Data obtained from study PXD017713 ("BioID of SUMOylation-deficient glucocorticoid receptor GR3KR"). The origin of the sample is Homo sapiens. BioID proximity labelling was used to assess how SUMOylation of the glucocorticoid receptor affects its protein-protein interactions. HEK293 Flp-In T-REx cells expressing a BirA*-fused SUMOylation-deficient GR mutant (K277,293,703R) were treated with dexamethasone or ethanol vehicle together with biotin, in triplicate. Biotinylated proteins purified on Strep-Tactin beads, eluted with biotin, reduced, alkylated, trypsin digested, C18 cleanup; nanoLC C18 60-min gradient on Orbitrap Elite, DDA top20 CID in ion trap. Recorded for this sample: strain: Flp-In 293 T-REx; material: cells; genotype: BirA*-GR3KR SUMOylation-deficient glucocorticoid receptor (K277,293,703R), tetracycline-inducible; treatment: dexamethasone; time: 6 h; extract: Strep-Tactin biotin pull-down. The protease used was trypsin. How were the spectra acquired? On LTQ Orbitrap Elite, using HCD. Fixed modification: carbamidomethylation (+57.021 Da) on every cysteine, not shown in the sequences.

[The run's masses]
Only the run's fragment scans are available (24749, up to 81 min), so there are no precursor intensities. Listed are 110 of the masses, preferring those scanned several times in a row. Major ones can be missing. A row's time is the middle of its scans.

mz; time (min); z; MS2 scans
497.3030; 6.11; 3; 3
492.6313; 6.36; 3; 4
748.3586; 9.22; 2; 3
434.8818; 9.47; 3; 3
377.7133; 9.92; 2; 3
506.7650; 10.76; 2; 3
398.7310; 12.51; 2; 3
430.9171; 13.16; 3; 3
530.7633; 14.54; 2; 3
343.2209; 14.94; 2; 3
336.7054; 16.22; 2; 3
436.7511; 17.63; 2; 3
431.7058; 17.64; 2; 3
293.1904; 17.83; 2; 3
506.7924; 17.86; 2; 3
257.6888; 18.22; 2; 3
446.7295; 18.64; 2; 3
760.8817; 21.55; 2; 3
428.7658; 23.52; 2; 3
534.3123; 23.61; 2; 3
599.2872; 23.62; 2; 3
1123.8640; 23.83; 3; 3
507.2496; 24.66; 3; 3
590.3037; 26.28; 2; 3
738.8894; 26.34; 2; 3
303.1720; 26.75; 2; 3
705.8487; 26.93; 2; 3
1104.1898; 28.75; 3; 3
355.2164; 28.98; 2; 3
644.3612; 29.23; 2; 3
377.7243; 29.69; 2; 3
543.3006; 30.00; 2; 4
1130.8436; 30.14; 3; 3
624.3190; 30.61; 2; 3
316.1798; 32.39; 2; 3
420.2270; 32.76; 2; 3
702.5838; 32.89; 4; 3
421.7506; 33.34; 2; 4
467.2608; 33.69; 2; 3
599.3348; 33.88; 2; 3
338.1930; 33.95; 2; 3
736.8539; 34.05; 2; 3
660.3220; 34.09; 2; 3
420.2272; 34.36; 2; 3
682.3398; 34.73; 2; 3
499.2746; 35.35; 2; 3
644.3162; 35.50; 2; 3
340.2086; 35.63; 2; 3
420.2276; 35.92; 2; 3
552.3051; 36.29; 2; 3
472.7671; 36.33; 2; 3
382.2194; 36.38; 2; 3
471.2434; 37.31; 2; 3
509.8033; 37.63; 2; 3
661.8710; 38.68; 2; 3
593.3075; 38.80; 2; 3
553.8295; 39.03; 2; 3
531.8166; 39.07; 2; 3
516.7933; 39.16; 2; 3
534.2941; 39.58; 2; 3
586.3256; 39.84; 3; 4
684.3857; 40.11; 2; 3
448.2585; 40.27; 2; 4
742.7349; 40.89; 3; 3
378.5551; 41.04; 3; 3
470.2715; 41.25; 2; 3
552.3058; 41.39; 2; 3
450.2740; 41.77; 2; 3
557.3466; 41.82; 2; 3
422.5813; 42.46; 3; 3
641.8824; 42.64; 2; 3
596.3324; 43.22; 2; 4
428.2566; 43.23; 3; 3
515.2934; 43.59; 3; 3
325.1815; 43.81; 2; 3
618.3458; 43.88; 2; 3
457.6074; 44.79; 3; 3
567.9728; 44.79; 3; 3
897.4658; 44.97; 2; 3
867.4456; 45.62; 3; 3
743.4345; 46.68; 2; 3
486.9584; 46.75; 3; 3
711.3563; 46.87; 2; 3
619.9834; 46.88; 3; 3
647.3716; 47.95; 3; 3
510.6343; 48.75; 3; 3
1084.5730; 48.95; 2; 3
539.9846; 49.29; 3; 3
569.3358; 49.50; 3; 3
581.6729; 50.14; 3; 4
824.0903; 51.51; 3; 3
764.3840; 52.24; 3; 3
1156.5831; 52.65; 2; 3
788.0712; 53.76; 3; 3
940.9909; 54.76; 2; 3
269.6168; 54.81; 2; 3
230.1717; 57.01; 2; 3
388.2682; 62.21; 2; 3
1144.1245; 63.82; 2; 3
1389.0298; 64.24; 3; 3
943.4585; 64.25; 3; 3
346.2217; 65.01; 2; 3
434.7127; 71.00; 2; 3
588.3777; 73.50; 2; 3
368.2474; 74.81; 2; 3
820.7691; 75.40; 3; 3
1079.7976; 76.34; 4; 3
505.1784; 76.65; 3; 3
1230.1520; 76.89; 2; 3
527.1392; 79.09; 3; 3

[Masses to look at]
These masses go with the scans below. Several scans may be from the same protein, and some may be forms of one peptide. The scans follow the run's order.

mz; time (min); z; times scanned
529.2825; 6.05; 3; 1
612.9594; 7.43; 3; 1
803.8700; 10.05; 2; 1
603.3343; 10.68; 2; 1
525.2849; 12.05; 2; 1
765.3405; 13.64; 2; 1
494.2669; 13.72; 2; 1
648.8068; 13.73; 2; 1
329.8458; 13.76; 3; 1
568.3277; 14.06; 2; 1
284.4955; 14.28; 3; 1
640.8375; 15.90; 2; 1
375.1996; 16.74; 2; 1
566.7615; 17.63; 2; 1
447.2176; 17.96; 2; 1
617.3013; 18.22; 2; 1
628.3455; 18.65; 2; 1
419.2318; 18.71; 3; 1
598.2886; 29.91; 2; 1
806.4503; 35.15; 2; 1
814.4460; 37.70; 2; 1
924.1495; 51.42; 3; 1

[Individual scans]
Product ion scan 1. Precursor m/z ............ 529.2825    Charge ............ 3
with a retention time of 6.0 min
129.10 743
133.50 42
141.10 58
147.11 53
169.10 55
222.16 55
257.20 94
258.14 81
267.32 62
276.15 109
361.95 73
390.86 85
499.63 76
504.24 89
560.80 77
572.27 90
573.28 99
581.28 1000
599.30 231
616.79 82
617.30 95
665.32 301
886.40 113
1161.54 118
Peptide call: KKPAPGPHSSPPEEK (confidence 99%)
Protein: Paired amphipathic helix protein Sin3b (SIN3B, O75182)
Ions assigned:
* 147.11 = y1
* 276.15 = y2
* 599.30 = y5
* 504.24 = y9(2+)
* 1161.54 = y11
* 581.28 = y11(2+)
* 616.79 = y12(2+)
* 665.32 = y13(2+)
* 257.20 = b2
* 129.10 = b2(2+)
* 258.14 = y2-18
* 572.27 = y11-18(2+)
* 141.10 = internal-PA-28
* 169.10 = internal-PA

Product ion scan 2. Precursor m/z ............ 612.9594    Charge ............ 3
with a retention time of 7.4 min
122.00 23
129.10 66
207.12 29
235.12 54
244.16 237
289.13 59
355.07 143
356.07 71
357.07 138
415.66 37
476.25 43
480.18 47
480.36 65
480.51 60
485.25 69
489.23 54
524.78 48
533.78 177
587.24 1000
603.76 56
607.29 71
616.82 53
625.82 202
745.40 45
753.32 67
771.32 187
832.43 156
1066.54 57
Peptide call: REEGDPSPHSGGVCKPK (confidence 90%)
Protein: Nuclear receptor corepressor 1 (NCOR1, O75376)
Ions assigned:
* 244.16 = y2
* 745.40 = y7
* 832.43 = y8
* 485.25 = y9(2+)
* 1066.54 = y10
* 533.78 = y10(2+)
* 625.82 = y12(2+)
* 587.24 = b5
* 771.32 = b7
* 603.76 = b12(2+)
* 129.10 = y1-18
* 476.25 = y9-18(2+)
* 524.78 = y10-18(2+)
* 616.82 = y12-18(2+)
* 753.32 = b7-18
* 607.29 = parent-17(3+)
* 235.12 = internal-PH
* 289.13 = internal-CK

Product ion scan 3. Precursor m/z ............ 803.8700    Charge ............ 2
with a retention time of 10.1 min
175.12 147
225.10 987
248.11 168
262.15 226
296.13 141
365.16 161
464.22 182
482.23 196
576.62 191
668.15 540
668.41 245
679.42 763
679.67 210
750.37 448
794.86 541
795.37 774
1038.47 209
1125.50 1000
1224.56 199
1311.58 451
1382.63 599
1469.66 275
Peptide call: HSASVSSATGTTEESR (confidence 99%)
Protein: DNA-binding protein RFX7 (RFX7, Q2KHR2)
Ions assigned:
* 175.12 = y1
* 262.15 = y2
* 1038.47 = y10
* 1125.50 = y11
* 1224.56 = y12
* 1382.63 = y14
* 1469.66 = y15
* 225.10 = b2
* 296.13 = b3
* 482.23 = b5
* 365.16 = b4-18
* 464.22 = b5-18
* 794.86 = parent-18(2+)
* 795.37 = parent-18(2+) iso1

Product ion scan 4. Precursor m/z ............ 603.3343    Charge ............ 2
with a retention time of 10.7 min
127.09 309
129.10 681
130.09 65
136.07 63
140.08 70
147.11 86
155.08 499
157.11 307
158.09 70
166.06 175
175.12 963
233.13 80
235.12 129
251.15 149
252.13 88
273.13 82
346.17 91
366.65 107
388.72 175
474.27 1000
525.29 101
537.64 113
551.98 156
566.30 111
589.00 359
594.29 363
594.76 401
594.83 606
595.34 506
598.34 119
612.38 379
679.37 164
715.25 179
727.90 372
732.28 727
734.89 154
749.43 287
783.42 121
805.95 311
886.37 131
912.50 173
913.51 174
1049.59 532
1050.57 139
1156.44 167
Peptide call: RHYHPIVQR (confidence 99%)
Protein: Nucleolar complex protein 3 homolog (NOC3L, Q8WTT2)
Ions assigned:
* 175.12 = y1
* 612.38 = y5
* 912.50 = y7
* 525.29 = y8(2+)
* 594.29 = b4
* 346.17 = b5(2+)
* 157.11 = y1-18
* 158.09 = y1-17
* 594.83 = parent-17(2+)
* 136.07 = imm Y
* 913.51 = y7 iso1

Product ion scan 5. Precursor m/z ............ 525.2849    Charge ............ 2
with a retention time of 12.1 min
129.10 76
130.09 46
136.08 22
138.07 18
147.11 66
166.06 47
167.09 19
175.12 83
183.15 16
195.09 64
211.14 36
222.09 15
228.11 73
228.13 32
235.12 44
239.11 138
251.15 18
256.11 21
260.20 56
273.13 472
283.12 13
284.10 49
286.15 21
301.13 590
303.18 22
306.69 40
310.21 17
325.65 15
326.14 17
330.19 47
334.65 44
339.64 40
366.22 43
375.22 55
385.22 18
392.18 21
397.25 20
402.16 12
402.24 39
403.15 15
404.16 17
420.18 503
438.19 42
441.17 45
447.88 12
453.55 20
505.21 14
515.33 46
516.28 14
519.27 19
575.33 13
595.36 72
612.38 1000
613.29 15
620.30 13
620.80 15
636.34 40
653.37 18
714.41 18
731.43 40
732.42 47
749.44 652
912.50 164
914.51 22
Compared with scan 4, the neutral mass is about 156.10 Da lighter. Shared peaks include that scan's y1, y5 and y7. Shifted by that mass: scan 4's b4 to 438.19 (b3 here).
Peptide call: HYHPIVQR (confidence 99%)
Protein: Nucleolar complex protein 3 homolog (NOC3L, Q8WTT2)
Ions assigned:
* 175.12 = y1
* 303.18 = y2
* 402.24 = y3
* 515.33 = y4
* 612.38 = y5
* 306.69 = y5(2+)
* 749.44 = y6
* 375.22 = y6(2+)
* 912.50 = y7
* 301.13 = b2
* 438.19 = b3
* 286.15 = y2-17
* 385.22 = y3-17
* 595.36 = y5-17
* 732.42 = y6-17
* 283.12 = b2-18
* 420.18 = b3-18
* 273.13 = a2
* 516.28 = parent-18(2+)
* 183.15 = internal-PI-28
* 211.14 = internal-PI
* 228.13 = internal-VQ
* 235.12 = internal-HP
* 310.21 = internal-PIV
* 136.08 = imm Y

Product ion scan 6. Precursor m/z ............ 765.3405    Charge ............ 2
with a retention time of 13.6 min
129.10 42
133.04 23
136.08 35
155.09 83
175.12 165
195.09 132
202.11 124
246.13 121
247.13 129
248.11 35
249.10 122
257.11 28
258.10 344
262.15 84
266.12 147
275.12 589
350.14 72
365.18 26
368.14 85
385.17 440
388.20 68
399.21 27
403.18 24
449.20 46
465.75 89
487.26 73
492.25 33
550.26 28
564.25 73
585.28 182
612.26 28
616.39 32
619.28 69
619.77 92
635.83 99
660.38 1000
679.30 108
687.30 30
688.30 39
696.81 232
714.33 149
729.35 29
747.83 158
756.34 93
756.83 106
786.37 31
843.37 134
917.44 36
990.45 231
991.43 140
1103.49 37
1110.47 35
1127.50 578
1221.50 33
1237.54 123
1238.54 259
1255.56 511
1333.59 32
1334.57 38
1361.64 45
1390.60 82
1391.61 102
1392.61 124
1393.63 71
Peptide call: HHQHFEEWHSR (confidence 99%)
Protein: Paired amphipathic helix protein Sin3b (SIN3B, O75182)
Ions assigned:
* 175.12 = y1
* 262.15 = y2
* 399.21 = y3
* 585.28 = y4
* 714.33 = y5
* 843.37 = y6
* 990.45 = y7
* 1127.50 = y8
* 564.25 = y8(2+)
* 1255.56 = y9
* 1392.61 = y10
* 696.81 = y10(2+)
* 275.12 = b2
* 403.18 = b3
* 687.30 = b5
* 1110.47 = y8-17
* 1237.54 = y9-18
* 1238.54 = y9-17
* 619.28 = y9-18(2+)
* 619.77 = y9-17(2+)
* 688.30 = y10-17(2+)
* 257.11 = b2-18
* 385.17 = b3-18
* 247.13 = a2
* 756.34 = parent-18(2+)
* 756.83 = parent-17(2+)
* 266.12 = internal-HQ

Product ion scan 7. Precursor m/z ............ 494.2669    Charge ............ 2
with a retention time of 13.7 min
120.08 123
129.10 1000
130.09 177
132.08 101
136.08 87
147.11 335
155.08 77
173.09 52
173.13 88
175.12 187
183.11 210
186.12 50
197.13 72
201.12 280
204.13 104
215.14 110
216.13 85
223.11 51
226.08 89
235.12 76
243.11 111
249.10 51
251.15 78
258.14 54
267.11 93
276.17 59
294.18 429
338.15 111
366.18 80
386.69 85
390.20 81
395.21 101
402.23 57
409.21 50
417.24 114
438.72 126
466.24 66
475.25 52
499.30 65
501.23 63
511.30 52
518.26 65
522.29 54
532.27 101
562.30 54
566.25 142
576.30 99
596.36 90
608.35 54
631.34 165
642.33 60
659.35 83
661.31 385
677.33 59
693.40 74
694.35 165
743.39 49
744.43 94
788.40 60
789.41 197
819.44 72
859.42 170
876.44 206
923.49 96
Peptide call: KAEHLDFK (confidence 99%)
Protein: E3 SUMO-protein ligase RanBP2 (RANBP2, P49792)
Ions assigned:
* 147.11 = y1
* 294.18 = y2
* 409.21 = y3
* 522.29 = y4
* 659.35 = y5
* 788.40 = y6
* 859.42 = y7
* 466.24 = b4
* 694.35 = b6
* 129.10 = y1-18
* 130.09 = y1-17
* 276.17 = y2-18
* 642.33 = y5-17
* 183.11 = b2-17
* 562.30 = b5-17
* 677.33 = b6-17
* 338.15 = internal-AEH
* 366.18 = internal-HLD
* 120.08 = imm F

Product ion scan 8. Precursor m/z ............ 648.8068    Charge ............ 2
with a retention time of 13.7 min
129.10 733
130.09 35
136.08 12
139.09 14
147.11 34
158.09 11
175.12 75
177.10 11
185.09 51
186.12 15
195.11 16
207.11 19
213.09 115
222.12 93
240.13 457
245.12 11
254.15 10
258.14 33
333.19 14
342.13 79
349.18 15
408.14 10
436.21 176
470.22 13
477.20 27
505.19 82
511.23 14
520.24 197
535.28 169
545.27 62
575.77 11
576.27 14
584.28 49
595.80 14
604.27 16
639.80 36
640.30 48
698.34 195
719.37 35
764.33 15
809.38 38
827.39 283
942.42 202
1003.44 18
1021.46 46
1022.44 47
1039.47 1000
Peptide call: EKPDEYVSSSR (confidence 99%)
Protein: BRD4-interacting chromatin-remodeling complex-associated protein (BICRA, Q9NZM4)
Ions assigned:
* 175.12 = y1
* 349.18 = y3
* 436.21 = y4
* 535.28 = y5
* 698.34 = y6
* 827.39 = y7
* 942.42 = y8
* 1039.47 = y9
* 520.24 = y9(2+)
* 584.28 = y10(2+)
* 258.14 = b2
* 470.22 = b4
* 158.09 = y1-17
* 245.12 = y2-17
* 809.38 = y7-18
* 1021.46 = y9-18
* 1022.44 = y9-17
* 511.23 = y9-18(2+)
* 575.77 = y10-17(2+)
* 240.13 = b2-18
* 639.80 = parent-18(2+)
* 185.09 = internal-PD-28
* 213.09 = internal-PD
* 342.13 = internal-PDE
* 505.19 = internal-PDEY
* 136.08 = imm Y
* 576.27 = y10-17(2+) iso1
* 640.30 = parent-18(2+) iso1

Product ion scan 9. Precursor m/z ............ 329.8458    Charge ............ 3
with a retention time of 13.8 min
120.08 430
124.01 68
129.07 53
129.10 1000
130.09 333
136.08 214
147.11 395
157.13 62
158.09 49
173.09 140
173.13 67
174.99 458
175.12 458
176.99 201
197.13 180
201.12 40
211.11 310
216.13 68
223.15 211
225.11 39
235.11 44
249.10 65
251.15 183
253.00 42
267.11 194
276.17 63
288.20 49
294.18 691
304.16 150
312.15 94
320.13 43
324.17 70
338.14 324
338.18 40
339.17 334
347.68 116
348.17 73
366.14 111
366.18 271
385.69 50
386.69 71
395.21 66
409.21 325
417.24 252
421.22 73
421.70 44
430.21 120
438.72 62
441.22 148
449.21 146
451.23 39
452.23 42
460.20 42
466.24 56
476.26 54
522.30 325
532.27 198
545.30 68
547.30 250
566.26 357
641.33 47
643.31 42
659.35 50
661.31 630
Same neutral mass as scan 7, at another charge and at about the same time. The peaks in common include that scan's b4, y1, y2, y3, y4 and y5.
Peptide call: KAEHLDFK (confidence 99%)
Protein: E3 SUMO-protein ligase RanBP2 (RANBP2, P49792)
Ions assigned:
* 147.11 = y1
* 294.18 = y2
* 409.21 = y3
* 522.30 = y4
* 659.35 = y5
* 430.21 = y7(2+)
* 466.24 = b4
* 347.68 = b6(2+)
* 421.22 = b7(2+)
* 129.10 = y1-18
* 130.09 = y1-17
* 276.17 = y2-18
* 641.33 = y5-18
* 385.69 = y6-18(2+)
* 421.70 = y7-17(2+)
* 312.15 = b3-17
* 449.21 = b4-17
* 225.11 = b4-17(2+)
* 339.17 = b6-17(2+)
* 324.17 = parent-17(3+)
* 320.13 = internal-AEH-18
* 338.14 = internal-AEH
* 366.18 = internal-HLD
* 451.23 = internal-AEHL
* 120.08 = imm F

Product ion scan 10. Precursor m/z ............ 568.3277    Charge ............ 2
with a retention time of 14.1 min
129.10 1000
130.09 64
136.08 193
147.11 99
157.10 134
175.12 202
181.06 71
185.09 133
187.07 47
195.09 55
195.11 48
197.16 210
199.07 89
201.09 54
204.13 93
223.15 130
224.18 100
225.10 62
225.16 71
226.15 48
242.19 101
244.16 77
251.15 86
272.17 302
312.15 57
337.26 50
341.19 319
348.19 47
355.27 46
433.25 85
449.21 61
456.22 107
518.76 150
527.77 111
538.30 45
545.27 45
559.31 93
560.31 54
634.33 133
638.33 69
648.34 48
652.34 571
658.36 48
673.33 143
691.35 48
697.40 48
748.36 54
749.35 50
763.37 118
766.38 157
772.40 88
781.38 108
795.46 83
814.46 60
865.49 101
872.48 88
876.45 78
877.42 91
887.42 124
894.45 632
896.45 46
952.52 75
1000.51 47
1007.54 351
Peptide call: KLLEPVDHGK (confidence 99%)
Protein: Probable ATP-dependent RNA helicase DDX46 (DDX46, Q7L014)
Ions assigned:
* 147.11 = y1
* 204.13 = y2
* 341.19 = y3
* 456.22 = y4
* 652.34 = y6
* 781.38 = y7
* 242.19 = b2
* 355.27 = b3
* 795.46 = b7
* 129.10 = y1-18
* 130.09 = y1-17
* 634.33 = y6-18
* 763.37 = y7-18
* 876.45 = y8-18
* 224.18 = b2-18
* 225.16 = b2-17
* 337.26 = b3-18
* 559.31 = parent-18(2+)
* 312.15 = internal-PVD
* 449.21 = internal-PVDH

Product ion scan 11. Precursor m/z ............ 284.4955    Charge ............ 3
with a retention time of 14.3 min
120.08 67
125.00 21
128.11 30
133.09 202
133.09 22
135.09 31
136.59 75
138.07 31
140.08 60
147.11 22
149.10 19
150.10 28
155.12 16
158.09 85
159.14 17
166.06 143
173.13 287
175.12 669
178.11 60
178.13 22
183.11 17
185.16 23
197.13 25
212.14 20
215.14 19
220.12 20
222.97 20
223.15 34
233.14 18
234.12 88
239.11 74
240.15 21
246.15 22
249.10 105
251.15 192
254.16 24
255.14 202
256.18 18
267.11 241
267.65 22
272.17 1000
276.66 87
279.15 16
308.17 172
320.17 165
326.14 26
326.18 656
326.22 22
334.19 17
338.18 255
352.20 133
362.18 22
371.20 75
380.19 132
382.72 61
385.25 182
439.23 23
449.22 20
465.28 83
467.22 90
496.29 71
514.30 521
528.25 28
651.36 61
Peptide call: SIHEIPR (confidence 99%)
Protein: Nuclear receptor corepressor 1 (NCOR1, O75376) (or a close relative)
Ions assigned:
* 175.12 = y1
* 272.17 = y2
* 136.59 = y2(2+)
* 385.25 = y3
* 514.30 = y4
* 651.36 = y5
* 326.18 = y5(2+)
* 382.72 = y6(2+)
* 338.18 = b3
* 467.22 = b4
* 158.09 = y1-17
* 254.16 = y2-18
* 255.14 = y2-17
* 496.29 = y4-18
* 183.11 = b2-18
* 320.17 = b3-18
* 449.22 = b4-18
* 173.13 = a2
* 439.23 = a4
* 223.15 = internal-IH-28
* 239.11 = internal-HE-28
* 249.10 = internal-HE-18
* 251.15 = internal-IH
* 267.11 = internal-HE
* 362.18 = internal-IHE-18
* 380.19 = internal-IHE

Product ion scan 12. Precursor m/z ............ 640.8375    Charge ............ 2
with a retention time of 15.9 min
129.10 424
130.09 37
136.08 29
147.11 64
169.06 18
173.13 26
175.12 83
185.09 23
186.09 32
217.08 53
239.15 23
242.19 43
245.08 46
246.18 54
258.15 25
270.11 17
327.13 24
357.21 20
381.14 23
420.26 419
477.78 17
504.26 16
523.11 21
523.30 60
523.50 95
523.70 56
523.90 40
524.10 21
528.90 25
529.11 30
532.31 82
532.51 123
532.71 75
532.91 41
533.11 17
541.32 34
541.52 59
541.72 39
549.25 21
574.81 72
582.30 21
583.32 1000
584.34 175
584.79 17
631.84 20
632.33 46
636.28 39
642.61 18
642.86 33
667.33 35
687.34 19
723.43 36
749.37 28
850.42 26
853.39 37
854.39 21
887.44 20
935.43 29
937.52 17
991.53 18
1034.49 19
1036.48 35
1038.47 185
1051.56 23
Peptide call: LKGQADYEEVK picked at isotope +1 (confidence 75%)
Protein: Homeobox protein cut-like 1 (CUX1, P39880), if the peptide is right
Ions assigned:
* 147.11 = y1
* 246.18 = y2
* 504.26 = y4
* 667.33 = y5
* 853.39 = y7
* 1038.47 = y9
* 242.19 = b2
* 129.10 = y1-18
* 130.09 = y1-17
* 357.21 = y3-18
* 136.08 = imm Y

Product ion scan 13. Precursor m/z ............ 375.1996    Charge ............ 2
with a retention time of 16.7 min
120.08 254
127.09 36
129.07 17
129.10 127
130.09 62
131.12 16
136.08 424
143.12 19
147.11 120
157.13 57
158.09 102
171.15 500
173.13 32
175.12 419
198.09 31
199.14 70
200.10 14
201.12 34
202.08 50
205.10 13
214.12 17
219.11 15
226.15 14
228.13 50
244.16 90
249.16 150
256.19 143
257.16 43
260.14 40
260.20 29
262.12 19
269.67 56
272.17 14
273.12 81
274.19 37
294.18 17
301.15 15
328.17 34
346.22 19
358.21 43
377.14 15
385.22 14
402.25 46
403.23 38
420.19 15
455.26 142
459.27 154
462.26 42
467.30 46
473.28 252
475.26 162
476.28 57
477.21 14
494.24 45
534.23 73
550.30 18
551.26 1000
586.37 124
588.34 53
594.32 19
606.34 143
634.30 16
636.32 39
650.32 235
Peptide call: VVGGFDR (confidence 98%)
Protein: 28S rRNA (cytosine(4447)-C(5))-methyltransferase (NOP2, P46087)
Ions assigned:
* 175.12 = y1
* 494.24 = y4
* 551.26 = y5
* 650.32 = y6
* 199.14 = b2
* 158.09 = y1-17
* 273.12 = y2-17
* 420.19 = y3-17
* 477.21 = y4-17
* 534.23 = y5-17
* 171.15 = a2
* 205.10 = internal-GF
* 214.12 = internal-VGG
* 262.12 = internal-GGF
* 377.14 = internal-GGFD
* 120.08 = imm F

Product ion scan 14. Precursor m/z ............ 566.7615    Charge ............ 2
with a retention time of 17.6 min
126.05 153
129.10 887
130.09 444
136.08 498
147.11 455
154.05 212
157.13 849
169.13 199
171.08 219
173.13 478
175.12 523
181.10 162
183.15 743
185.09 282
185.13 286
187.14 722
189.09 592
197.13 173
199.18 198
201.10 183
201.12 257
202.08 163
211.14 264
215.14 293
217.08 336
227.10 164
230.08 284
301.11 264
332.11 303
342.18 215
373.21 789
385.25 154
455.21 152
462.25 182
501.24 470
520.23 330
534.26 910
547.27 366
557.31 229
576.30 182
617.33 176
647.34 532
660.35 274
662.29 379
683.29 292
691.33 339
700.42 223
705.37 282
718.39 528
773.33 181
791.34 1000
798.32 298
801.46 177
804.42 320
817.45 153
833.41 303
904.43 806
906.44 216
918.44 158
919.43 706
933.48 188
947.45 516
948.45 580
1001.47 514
Peptide call: MPIEDSSPEK (confidence 99%)
Protein: Nuclear receptor corepressor 1 (NCOR1, O75376)
Ions assigned:
* 147.11 = y1
* 373.21 = y3
* 547.27 = y5
* 662.29 = y6
* 791.34 = y7
* 904.43 = y8
* 1001.47 = y9
* 501.24 = y9(2+)
* 342.18 = b3
* 129.10 = y1-18
* 130.09 = y1-17
* 773.33 = y7-18
* 201.10 = a2
* 332.11 = internal-EDS
* 455.21 = internal-PIED

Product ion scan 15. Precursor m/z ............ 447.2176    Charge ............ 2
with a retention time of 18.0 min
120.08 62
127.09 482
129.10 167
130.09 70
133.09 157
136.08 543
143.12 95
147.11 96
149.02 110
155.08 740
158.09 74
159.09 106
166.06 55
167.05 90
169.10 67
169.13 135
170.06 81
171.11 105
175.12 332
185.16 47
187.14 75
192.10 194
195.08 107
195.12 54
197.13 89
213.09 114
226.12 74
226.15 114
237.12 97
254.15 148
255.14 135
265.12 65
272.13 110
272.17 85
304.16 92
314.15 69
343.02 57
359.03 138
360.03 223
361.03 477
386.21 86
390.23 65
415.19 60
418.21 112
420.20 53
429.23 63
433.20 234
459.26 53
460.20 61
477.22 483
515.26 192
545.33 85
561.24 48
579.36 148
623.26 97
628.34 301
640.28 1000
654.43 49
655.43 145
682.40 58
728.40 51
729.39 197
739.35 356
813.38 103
Peptide call: GPVYGMNR (confidence 99%)
Protein: E3 SUMO-protein ligase RanBP2 (RANBP2, P49792)
Ions assigned:
* 175.12 = y1
* 420.20 = y3
* 477.22 = y4
* 640.28 = y5
* 739.35 = y6
* 155.08 = b2
* 254.15 = b3
* 158.09 = y1-17
* 272.13 = y2-17
* 460.20 = y4-17
* 623.26 = y5-17
* 127.09 = a2
* 226.15 = a3
* 169.13 = internal-PV-28
* 197.13 = internal-PV
* 136.08 = imm Y
Probable co-eluting peptide: YTIENPR [z=2] - b2 265.12, y2 272.17, y3 386.21, y4 515.26, y5 628.34, y6 729.39

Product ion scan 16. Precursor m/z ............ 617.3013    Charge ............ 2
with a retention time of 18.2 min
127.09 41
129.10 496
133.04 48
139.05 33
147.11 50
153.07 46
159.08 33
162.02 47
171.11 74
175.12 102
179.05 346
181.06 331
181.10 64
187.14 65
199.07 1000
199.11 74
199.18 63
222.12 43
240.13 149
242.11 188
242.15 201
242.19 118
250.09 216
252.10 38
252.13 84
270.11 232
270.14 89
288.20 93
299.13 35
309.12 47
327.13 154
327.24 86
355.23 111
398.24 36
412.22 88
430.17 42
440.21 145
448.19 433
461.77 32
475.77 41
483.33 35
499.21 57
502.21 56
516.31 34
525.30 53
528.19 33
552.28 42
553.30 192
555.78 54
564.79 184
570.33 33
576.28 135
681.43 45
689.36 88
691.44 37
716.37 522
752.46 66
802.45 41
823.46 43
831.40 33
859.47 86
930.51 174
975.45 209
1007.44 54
Peptide call: EKGSDPAMELR picked at isotope +1 (confidence 99%)
Protein: Paired amphipathic helix protein Sin3b (SIN3B, O75182)
Ions assigned:
* 175.12 = y1
* 288.20 = y2
* 716.37 = y6
* 831.40 = y7
* 975.45 = y9
* 552.28 = y10(2+)
* 240.13 = b2-18
* 499.21 = b5-18

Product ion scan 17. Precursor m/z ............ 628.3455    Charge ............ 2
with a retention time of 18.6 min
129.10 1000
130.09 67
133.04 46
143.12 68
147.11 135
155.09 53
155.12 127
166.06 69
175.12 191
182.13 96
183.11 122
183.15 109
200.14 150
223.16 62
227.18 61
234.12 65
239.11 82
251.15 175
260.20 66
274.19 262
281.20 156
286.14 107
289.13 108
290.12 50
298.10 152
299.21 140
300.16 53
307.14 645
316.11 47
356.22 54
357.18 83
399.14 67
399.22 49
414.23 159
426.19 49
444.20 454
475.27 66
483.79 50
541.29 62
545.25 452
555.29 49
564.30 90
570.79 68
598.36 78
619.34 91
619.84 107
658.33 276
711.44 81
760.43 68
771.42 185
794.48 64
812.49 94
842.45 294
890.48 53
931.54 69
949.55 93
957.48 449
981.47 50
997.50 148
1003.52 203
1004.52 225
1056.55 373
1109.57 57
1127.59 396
Peptide call: KAVDALLTHCK (confidence 99%)
Protein: Ribosomal L1 domain-containing protein 1 (RSL1D1, O76021)
Ions assigned:
* 147.11 = y1
* 307.14 = y2
* 444.20 = y3
* 545.25 = y4
* 658.33 = y5
* 771.42 = y6
* 842.45 = y7
* 957.48 = y8
* 1056.55 = y9
* 1127.59 = y10
* 564.30 = y10(2+)
* 200.14 = b2
* 299.21 = b3
* 414.23 = b4
* 598.36 = b6
* 711.44 = b7
* 812.49 = b8
* 949.55 = b9
* 475.27 = b9(2+)
* 1109.57 = b10
* 555.29 = b10(2+)
* 129.10 = y1-18
* 130.09 = y1-17
* 289.13 = y2-18
* 290.12 = y2-17
* 426.19 = y3-18
* 182.13 = b2-18
* 183.11 = b2-17
* 281.20 = b3-18
* 794.48 = b8-18
* 931.54 = b9-18
* 619.34 = parent-18(2+)
* 619.84 = parent-17(2+)
* 227.18 = internal-LL
* 239.11 = internal-TH
* 286.14 = internal-AVD
* 298.10 = internal-HC
* 300.16 = internal-DAL
* 357.18 = internal-AVDA
* 399.14 = internal-THC
* 399.22 = internal-VDAL
* 133.04 = imm C(cam)

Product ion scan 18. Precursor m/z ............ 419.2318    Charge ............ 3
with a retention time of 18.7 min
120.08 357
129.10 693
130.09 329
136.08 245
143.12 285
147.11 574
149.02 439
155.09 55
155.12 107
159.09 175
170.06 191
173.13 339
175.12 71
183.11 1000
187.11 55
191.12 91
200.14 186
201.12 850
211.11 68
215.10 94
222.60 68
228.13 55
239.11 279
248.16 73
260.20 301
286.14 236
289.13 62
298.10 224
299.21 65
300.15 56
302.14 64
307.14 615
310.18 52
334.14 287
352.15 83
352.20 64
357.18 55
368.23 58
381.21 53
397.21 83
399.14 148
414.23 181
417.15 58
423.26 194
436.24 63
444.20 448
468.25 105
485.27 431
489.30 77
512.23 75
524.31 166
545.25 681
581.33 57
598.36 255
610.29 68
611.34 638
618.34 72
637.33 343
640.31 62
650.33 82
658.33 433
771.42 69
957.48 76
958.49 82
Same neutral mass as scan 17, at another charge and at about the same time. Recurring here: scan 17's b6, y1, y2, y3, y4, y5, y6 and y8.
Peptide call: KAVDALLTHCK (confidence 99%)
Protein: Ribosomal L1 domain-containing protein 1 (RSL1D1, O76021)
Ions assigned:
* 147.11 = y1
* 307.14 = y2
* 444.20 = y3
* 222.60 = y3(2+)
* 545.25 = y4
* 658.33 = y5
* 771.42 = y6
* 957.48 = y8
* 200.14 = b2
* 299.21 = b3
* 414.23 = b4
* 485.27 = b5
* 598.36 = b6
* 129.10 = y1-18
* 130.09 = y1-17
* 289.13 = y2-18
* 183.11 = b2-17
* 397.21 = b4-17
* 468.25 = b5-17
* 581.33 = b6-17
* 187.11 = internal-VD-28
* 215.10 = internal-VD
* 239.11 = internal-TH
* 286.14 = internal-AVD
* 298.10 = internal-HC
* 300.15 = internal-DAL
* 352.20 = internal-LTH
* 357.18 = internal-AVDA
* 399.14 = internal-THC
* 512.23 = internal-LTHC

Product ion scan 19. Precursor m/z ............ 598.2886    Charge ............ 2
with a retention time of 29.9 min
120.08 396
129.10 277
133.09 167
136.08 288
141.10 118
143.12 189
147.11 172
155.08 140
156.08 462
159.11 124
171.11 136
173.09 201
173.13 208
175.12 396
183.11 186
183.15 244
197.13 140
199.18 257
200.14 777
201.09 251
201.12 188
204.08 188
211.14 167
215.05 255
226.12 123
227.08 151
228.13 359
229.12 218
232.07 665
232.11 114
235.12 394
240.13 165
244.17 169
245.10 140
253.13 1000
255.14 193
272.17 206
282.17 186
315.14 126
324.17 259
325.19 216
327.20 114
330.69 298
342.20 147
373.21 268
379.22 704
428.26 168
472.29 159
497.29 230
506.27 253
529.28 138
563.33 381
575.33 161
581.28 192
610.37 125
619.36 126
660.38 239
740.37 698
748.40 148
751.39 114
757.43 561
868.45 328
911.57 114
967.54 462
Peptide call: ACVNGIAWAPH (confidence 99%)
Protein: DDB1- and CUL4-associated factor 7 (DCAF7, P61962)
Ions assigned:
* 156.08 = y1
* 253.13 = y2
* 324.17 = y3
* 581.28 = y5
* 751.39 = y7
* 232.07 = b2
* 235.12 = y2-18
* 204.08 = a2

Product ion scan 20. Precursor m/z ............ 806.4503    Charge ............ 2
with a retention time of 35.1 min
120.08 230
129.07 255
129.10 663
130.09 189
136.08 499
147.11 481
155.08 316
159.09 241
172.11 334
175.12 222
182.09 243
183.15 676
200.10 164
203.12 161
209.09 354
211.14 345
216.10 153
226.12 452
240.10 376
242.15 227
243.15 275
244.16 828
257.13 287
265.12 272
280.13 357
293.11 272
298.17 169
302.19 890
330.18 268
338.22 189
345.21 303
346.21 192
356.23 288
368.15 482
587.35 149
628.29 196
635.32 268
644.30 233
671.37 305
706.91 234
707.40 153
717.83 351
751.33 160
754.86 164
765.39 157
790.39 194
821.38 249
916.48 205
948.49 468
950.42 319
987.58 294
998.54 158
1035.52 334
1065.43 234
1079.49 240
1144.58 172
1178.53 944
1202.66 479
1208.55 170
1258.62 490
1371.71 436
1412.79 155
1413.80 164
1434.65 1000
Peptide call: QAPLSQSDITILTPK (confidence 90%)
Protein: Homeobox protein cut-like 1 (CUX1, P39880)
Ions assigned:
* 147.11 = y1
* 244.16 = y2
* 345.21 = y3
* 987.58 = y9
* 1202.66 = y11
* 1412.79 = y13
* 706.91 = y13(2+)
* 200.10 = b2
* 129.10 = y1-18
* 130.09 = y1-17
* 182.09 = b2-18
* 280.13 = b3-17
* 172.11 = a2
* 1413.80 = y13 iso1

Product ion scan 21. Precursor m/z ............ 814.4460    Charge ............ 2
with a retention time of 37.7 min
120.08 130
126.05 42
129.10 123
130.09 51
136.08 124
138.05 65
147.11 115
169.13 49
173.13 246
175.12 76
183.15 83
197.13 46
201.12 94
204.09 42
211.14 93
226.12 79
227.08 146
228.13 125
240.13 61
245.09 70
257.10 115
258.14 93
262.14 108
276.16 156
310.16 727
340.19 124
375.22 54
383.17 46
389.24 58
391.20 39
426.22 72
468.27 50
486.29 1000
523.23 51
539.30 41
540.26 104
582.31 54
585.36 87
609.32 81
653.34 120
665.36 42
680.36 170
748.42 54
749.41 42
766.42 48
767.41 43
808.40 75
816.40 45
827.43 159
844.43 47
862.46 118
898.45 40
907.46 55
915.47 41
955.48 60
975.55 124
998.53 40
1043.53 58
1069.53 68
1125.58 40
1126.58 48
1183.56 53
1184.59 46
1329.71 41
Peptide call: INAK[Biotin]LNYVPLEK (confidence 90%)
Protein: Probable ATP-dependent RNA helicase DDX46 (DDX46, Q7L014)
Ions assigned:
* 147.11 = y1
* 276.16 = y2
* 389.24 = y3
* 486.29 = y4
* 585.36 = y5
* 748.42 = y6
* 862.46 = y7
* 975.55 = y8
* 1329.71 = y9
* 665.36 = y9(2+)
* 228.13 = b2
* 653.34 = b4
* 766.42 = b5
* 1043.53 = b7
* 129.10 = y1-18
* 130.09 = y1-17
* 258.14 = y2-18
* 468.27 = y4-18
* 1125.58 = b8-17
* 340.19 = internal-PLE
* 391.20 = internal-LNY
* 539.30 = internal-AK[Biotin]L
* 540.26 = internal-NAK[Biotin]
* 582.31 = internal-K[Biotin]LN
* 136.08 = imm Y
* 1126.58 = b8-17 iso1

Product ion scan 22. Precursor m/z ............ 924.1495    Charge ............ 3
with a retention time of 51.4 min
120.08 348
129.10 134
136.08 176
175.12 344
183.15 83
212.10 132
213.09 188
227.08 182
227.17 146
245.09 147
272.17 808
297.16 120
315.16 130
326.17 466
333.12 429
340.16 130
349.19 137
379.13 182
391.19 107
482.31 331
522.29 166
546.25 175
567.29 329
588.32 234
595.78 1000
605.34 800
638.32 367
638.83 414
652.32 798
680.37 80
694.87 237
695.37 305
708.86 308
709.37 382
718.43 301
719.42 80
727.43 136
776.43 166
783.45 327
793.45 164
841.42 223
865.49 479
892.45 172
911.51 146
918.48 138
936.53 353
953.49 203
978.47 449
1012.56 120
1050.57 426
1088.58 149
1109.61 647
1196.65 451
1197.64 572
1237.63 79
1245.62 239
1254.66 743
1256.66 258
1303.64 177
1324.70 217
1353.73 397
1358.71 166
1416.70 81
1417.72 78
Peptide call: VSQLFHEHPDLIVGFNAFLPLGYR picked at isotope +1 (confidence 90%)
Protein: Paired amphipathic helix protein Sin3b (SIN3B, O75182)
Ions assigned:
* 175.12 = y1
* 605.34 = y5
* 718.43 = y6
* 865.49 = y7
* 936.53 = y8
* 1050.57 = y9
* 1197.64 = y10
* 1254.66 = y11
* 1353.73 = y12
* 315.16 = b3
* 841.42 = b7
* 978.47 = b8
* 595.78 = b10(2+)
* 1303.64 = b11
* 652.32 = b11(2+)
* 708.86 = b12(2+)
* 588.32 = y5-17
* 1237.63 = y11-17
* 297.16 = b3-18
* 213.09 = internal-PD
* 227.17 = internal-LI
* 326.17 = internal-PDL
* 120.08 = imm F
* 136.08 = imm Y
* 709.37 = b12(2+) iso1

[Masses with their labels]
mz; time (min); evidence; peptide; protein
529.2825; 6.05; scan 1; KKPAPGPHSSPPEEK; SIN3B
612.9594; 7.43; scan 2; REEGDPSPHSGGVCKPK; NCOR1
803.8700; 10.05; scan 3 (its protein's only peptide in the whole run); HSASVSSATGTTEESR; RFX7 (rests on one peptide)
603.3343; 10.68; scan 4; RHYHPIVQR; NOC3L
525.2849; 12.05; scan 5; HYHPIVQR; NOC3L
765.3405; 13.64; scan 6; HHQHFEEWHSR; SIN3B
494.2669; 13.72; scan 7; KAEHLDFK; RANBP2
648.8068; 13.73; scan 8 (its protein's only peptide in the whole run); EKPDEYVSSSR; BICRA (rests on one peptide)
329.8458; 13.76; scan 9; KAEHLDFK; RANBP2
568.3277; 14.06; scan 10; KLLEPVDHGK; DDX46
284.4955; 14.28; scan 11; SIHEIPR; NCOR1 (or a close relative)
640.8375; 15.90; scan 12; LKGQADYEEVK picked at isotope +1 (uncertain); CUX1, if the peptide is right
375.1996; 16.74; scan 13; VVGGFDR; NOP2
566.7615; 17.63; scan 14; MPIEDSSPEK; NCOR1
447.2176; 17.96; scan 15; GPVYGMNR; RANBP2
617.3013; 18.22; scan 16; EKGSDPAMELR picked at isotope +1; SIN3B
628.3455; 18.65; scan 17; KAVDALLTHCK; RSL1D1
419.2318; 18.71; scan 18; KAVDALLTHCK; RSL1D1
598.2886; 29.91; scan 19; ACVNGIAWAPH; DCAF7
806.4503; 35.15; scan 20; QAPLSQSDITILTPK; CUX1
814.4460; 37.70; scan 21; INAK[Biotin]LNYVPLEK; DDX46
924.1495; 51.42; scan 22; VSQLFHEHPDLIVGFNAFLPLGYR picked at isotope +1; SIN3B

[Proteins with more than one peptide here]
- Scans 1, 6, 16 and 22: 4 peptides of Paired amphipathic helix protein Sin3b (SIN3B, O75182). These scans cover residues 86-109, 731-745, 825-835 and 1095-1105 of its 1162 residues.
- Scans 2, 11 and 14: 3 peptides of Nuclear receptor corepressor 1 (NCOR1, O75376). These scans cover residues 1190-1199, 1350-1356 and 2309-2325 of its 2440 residues. 1 of the peptides could also come from a close relative.
- Scans 4 and 5: 2 peptides of Nucleolar complex protein 3 homolog (NOC3L, Q8WTT2). These scans cover residues 698-706 of its 800 residues.
- Scans 7, 9 and 15: 2 peptides of E3 SUMO-protein ligase RanBP2 (RANBP2, P49792). These scans cover residues 900-907 and 3178-3185 of its 3224 residues.
- Scans 10 and 21: 2 peptides of Probable ATP-dependent RNA helicase DDX46 (DDX46, Q7L014). These scans cover residues 316-325 and 904-915 of its 1031 residues.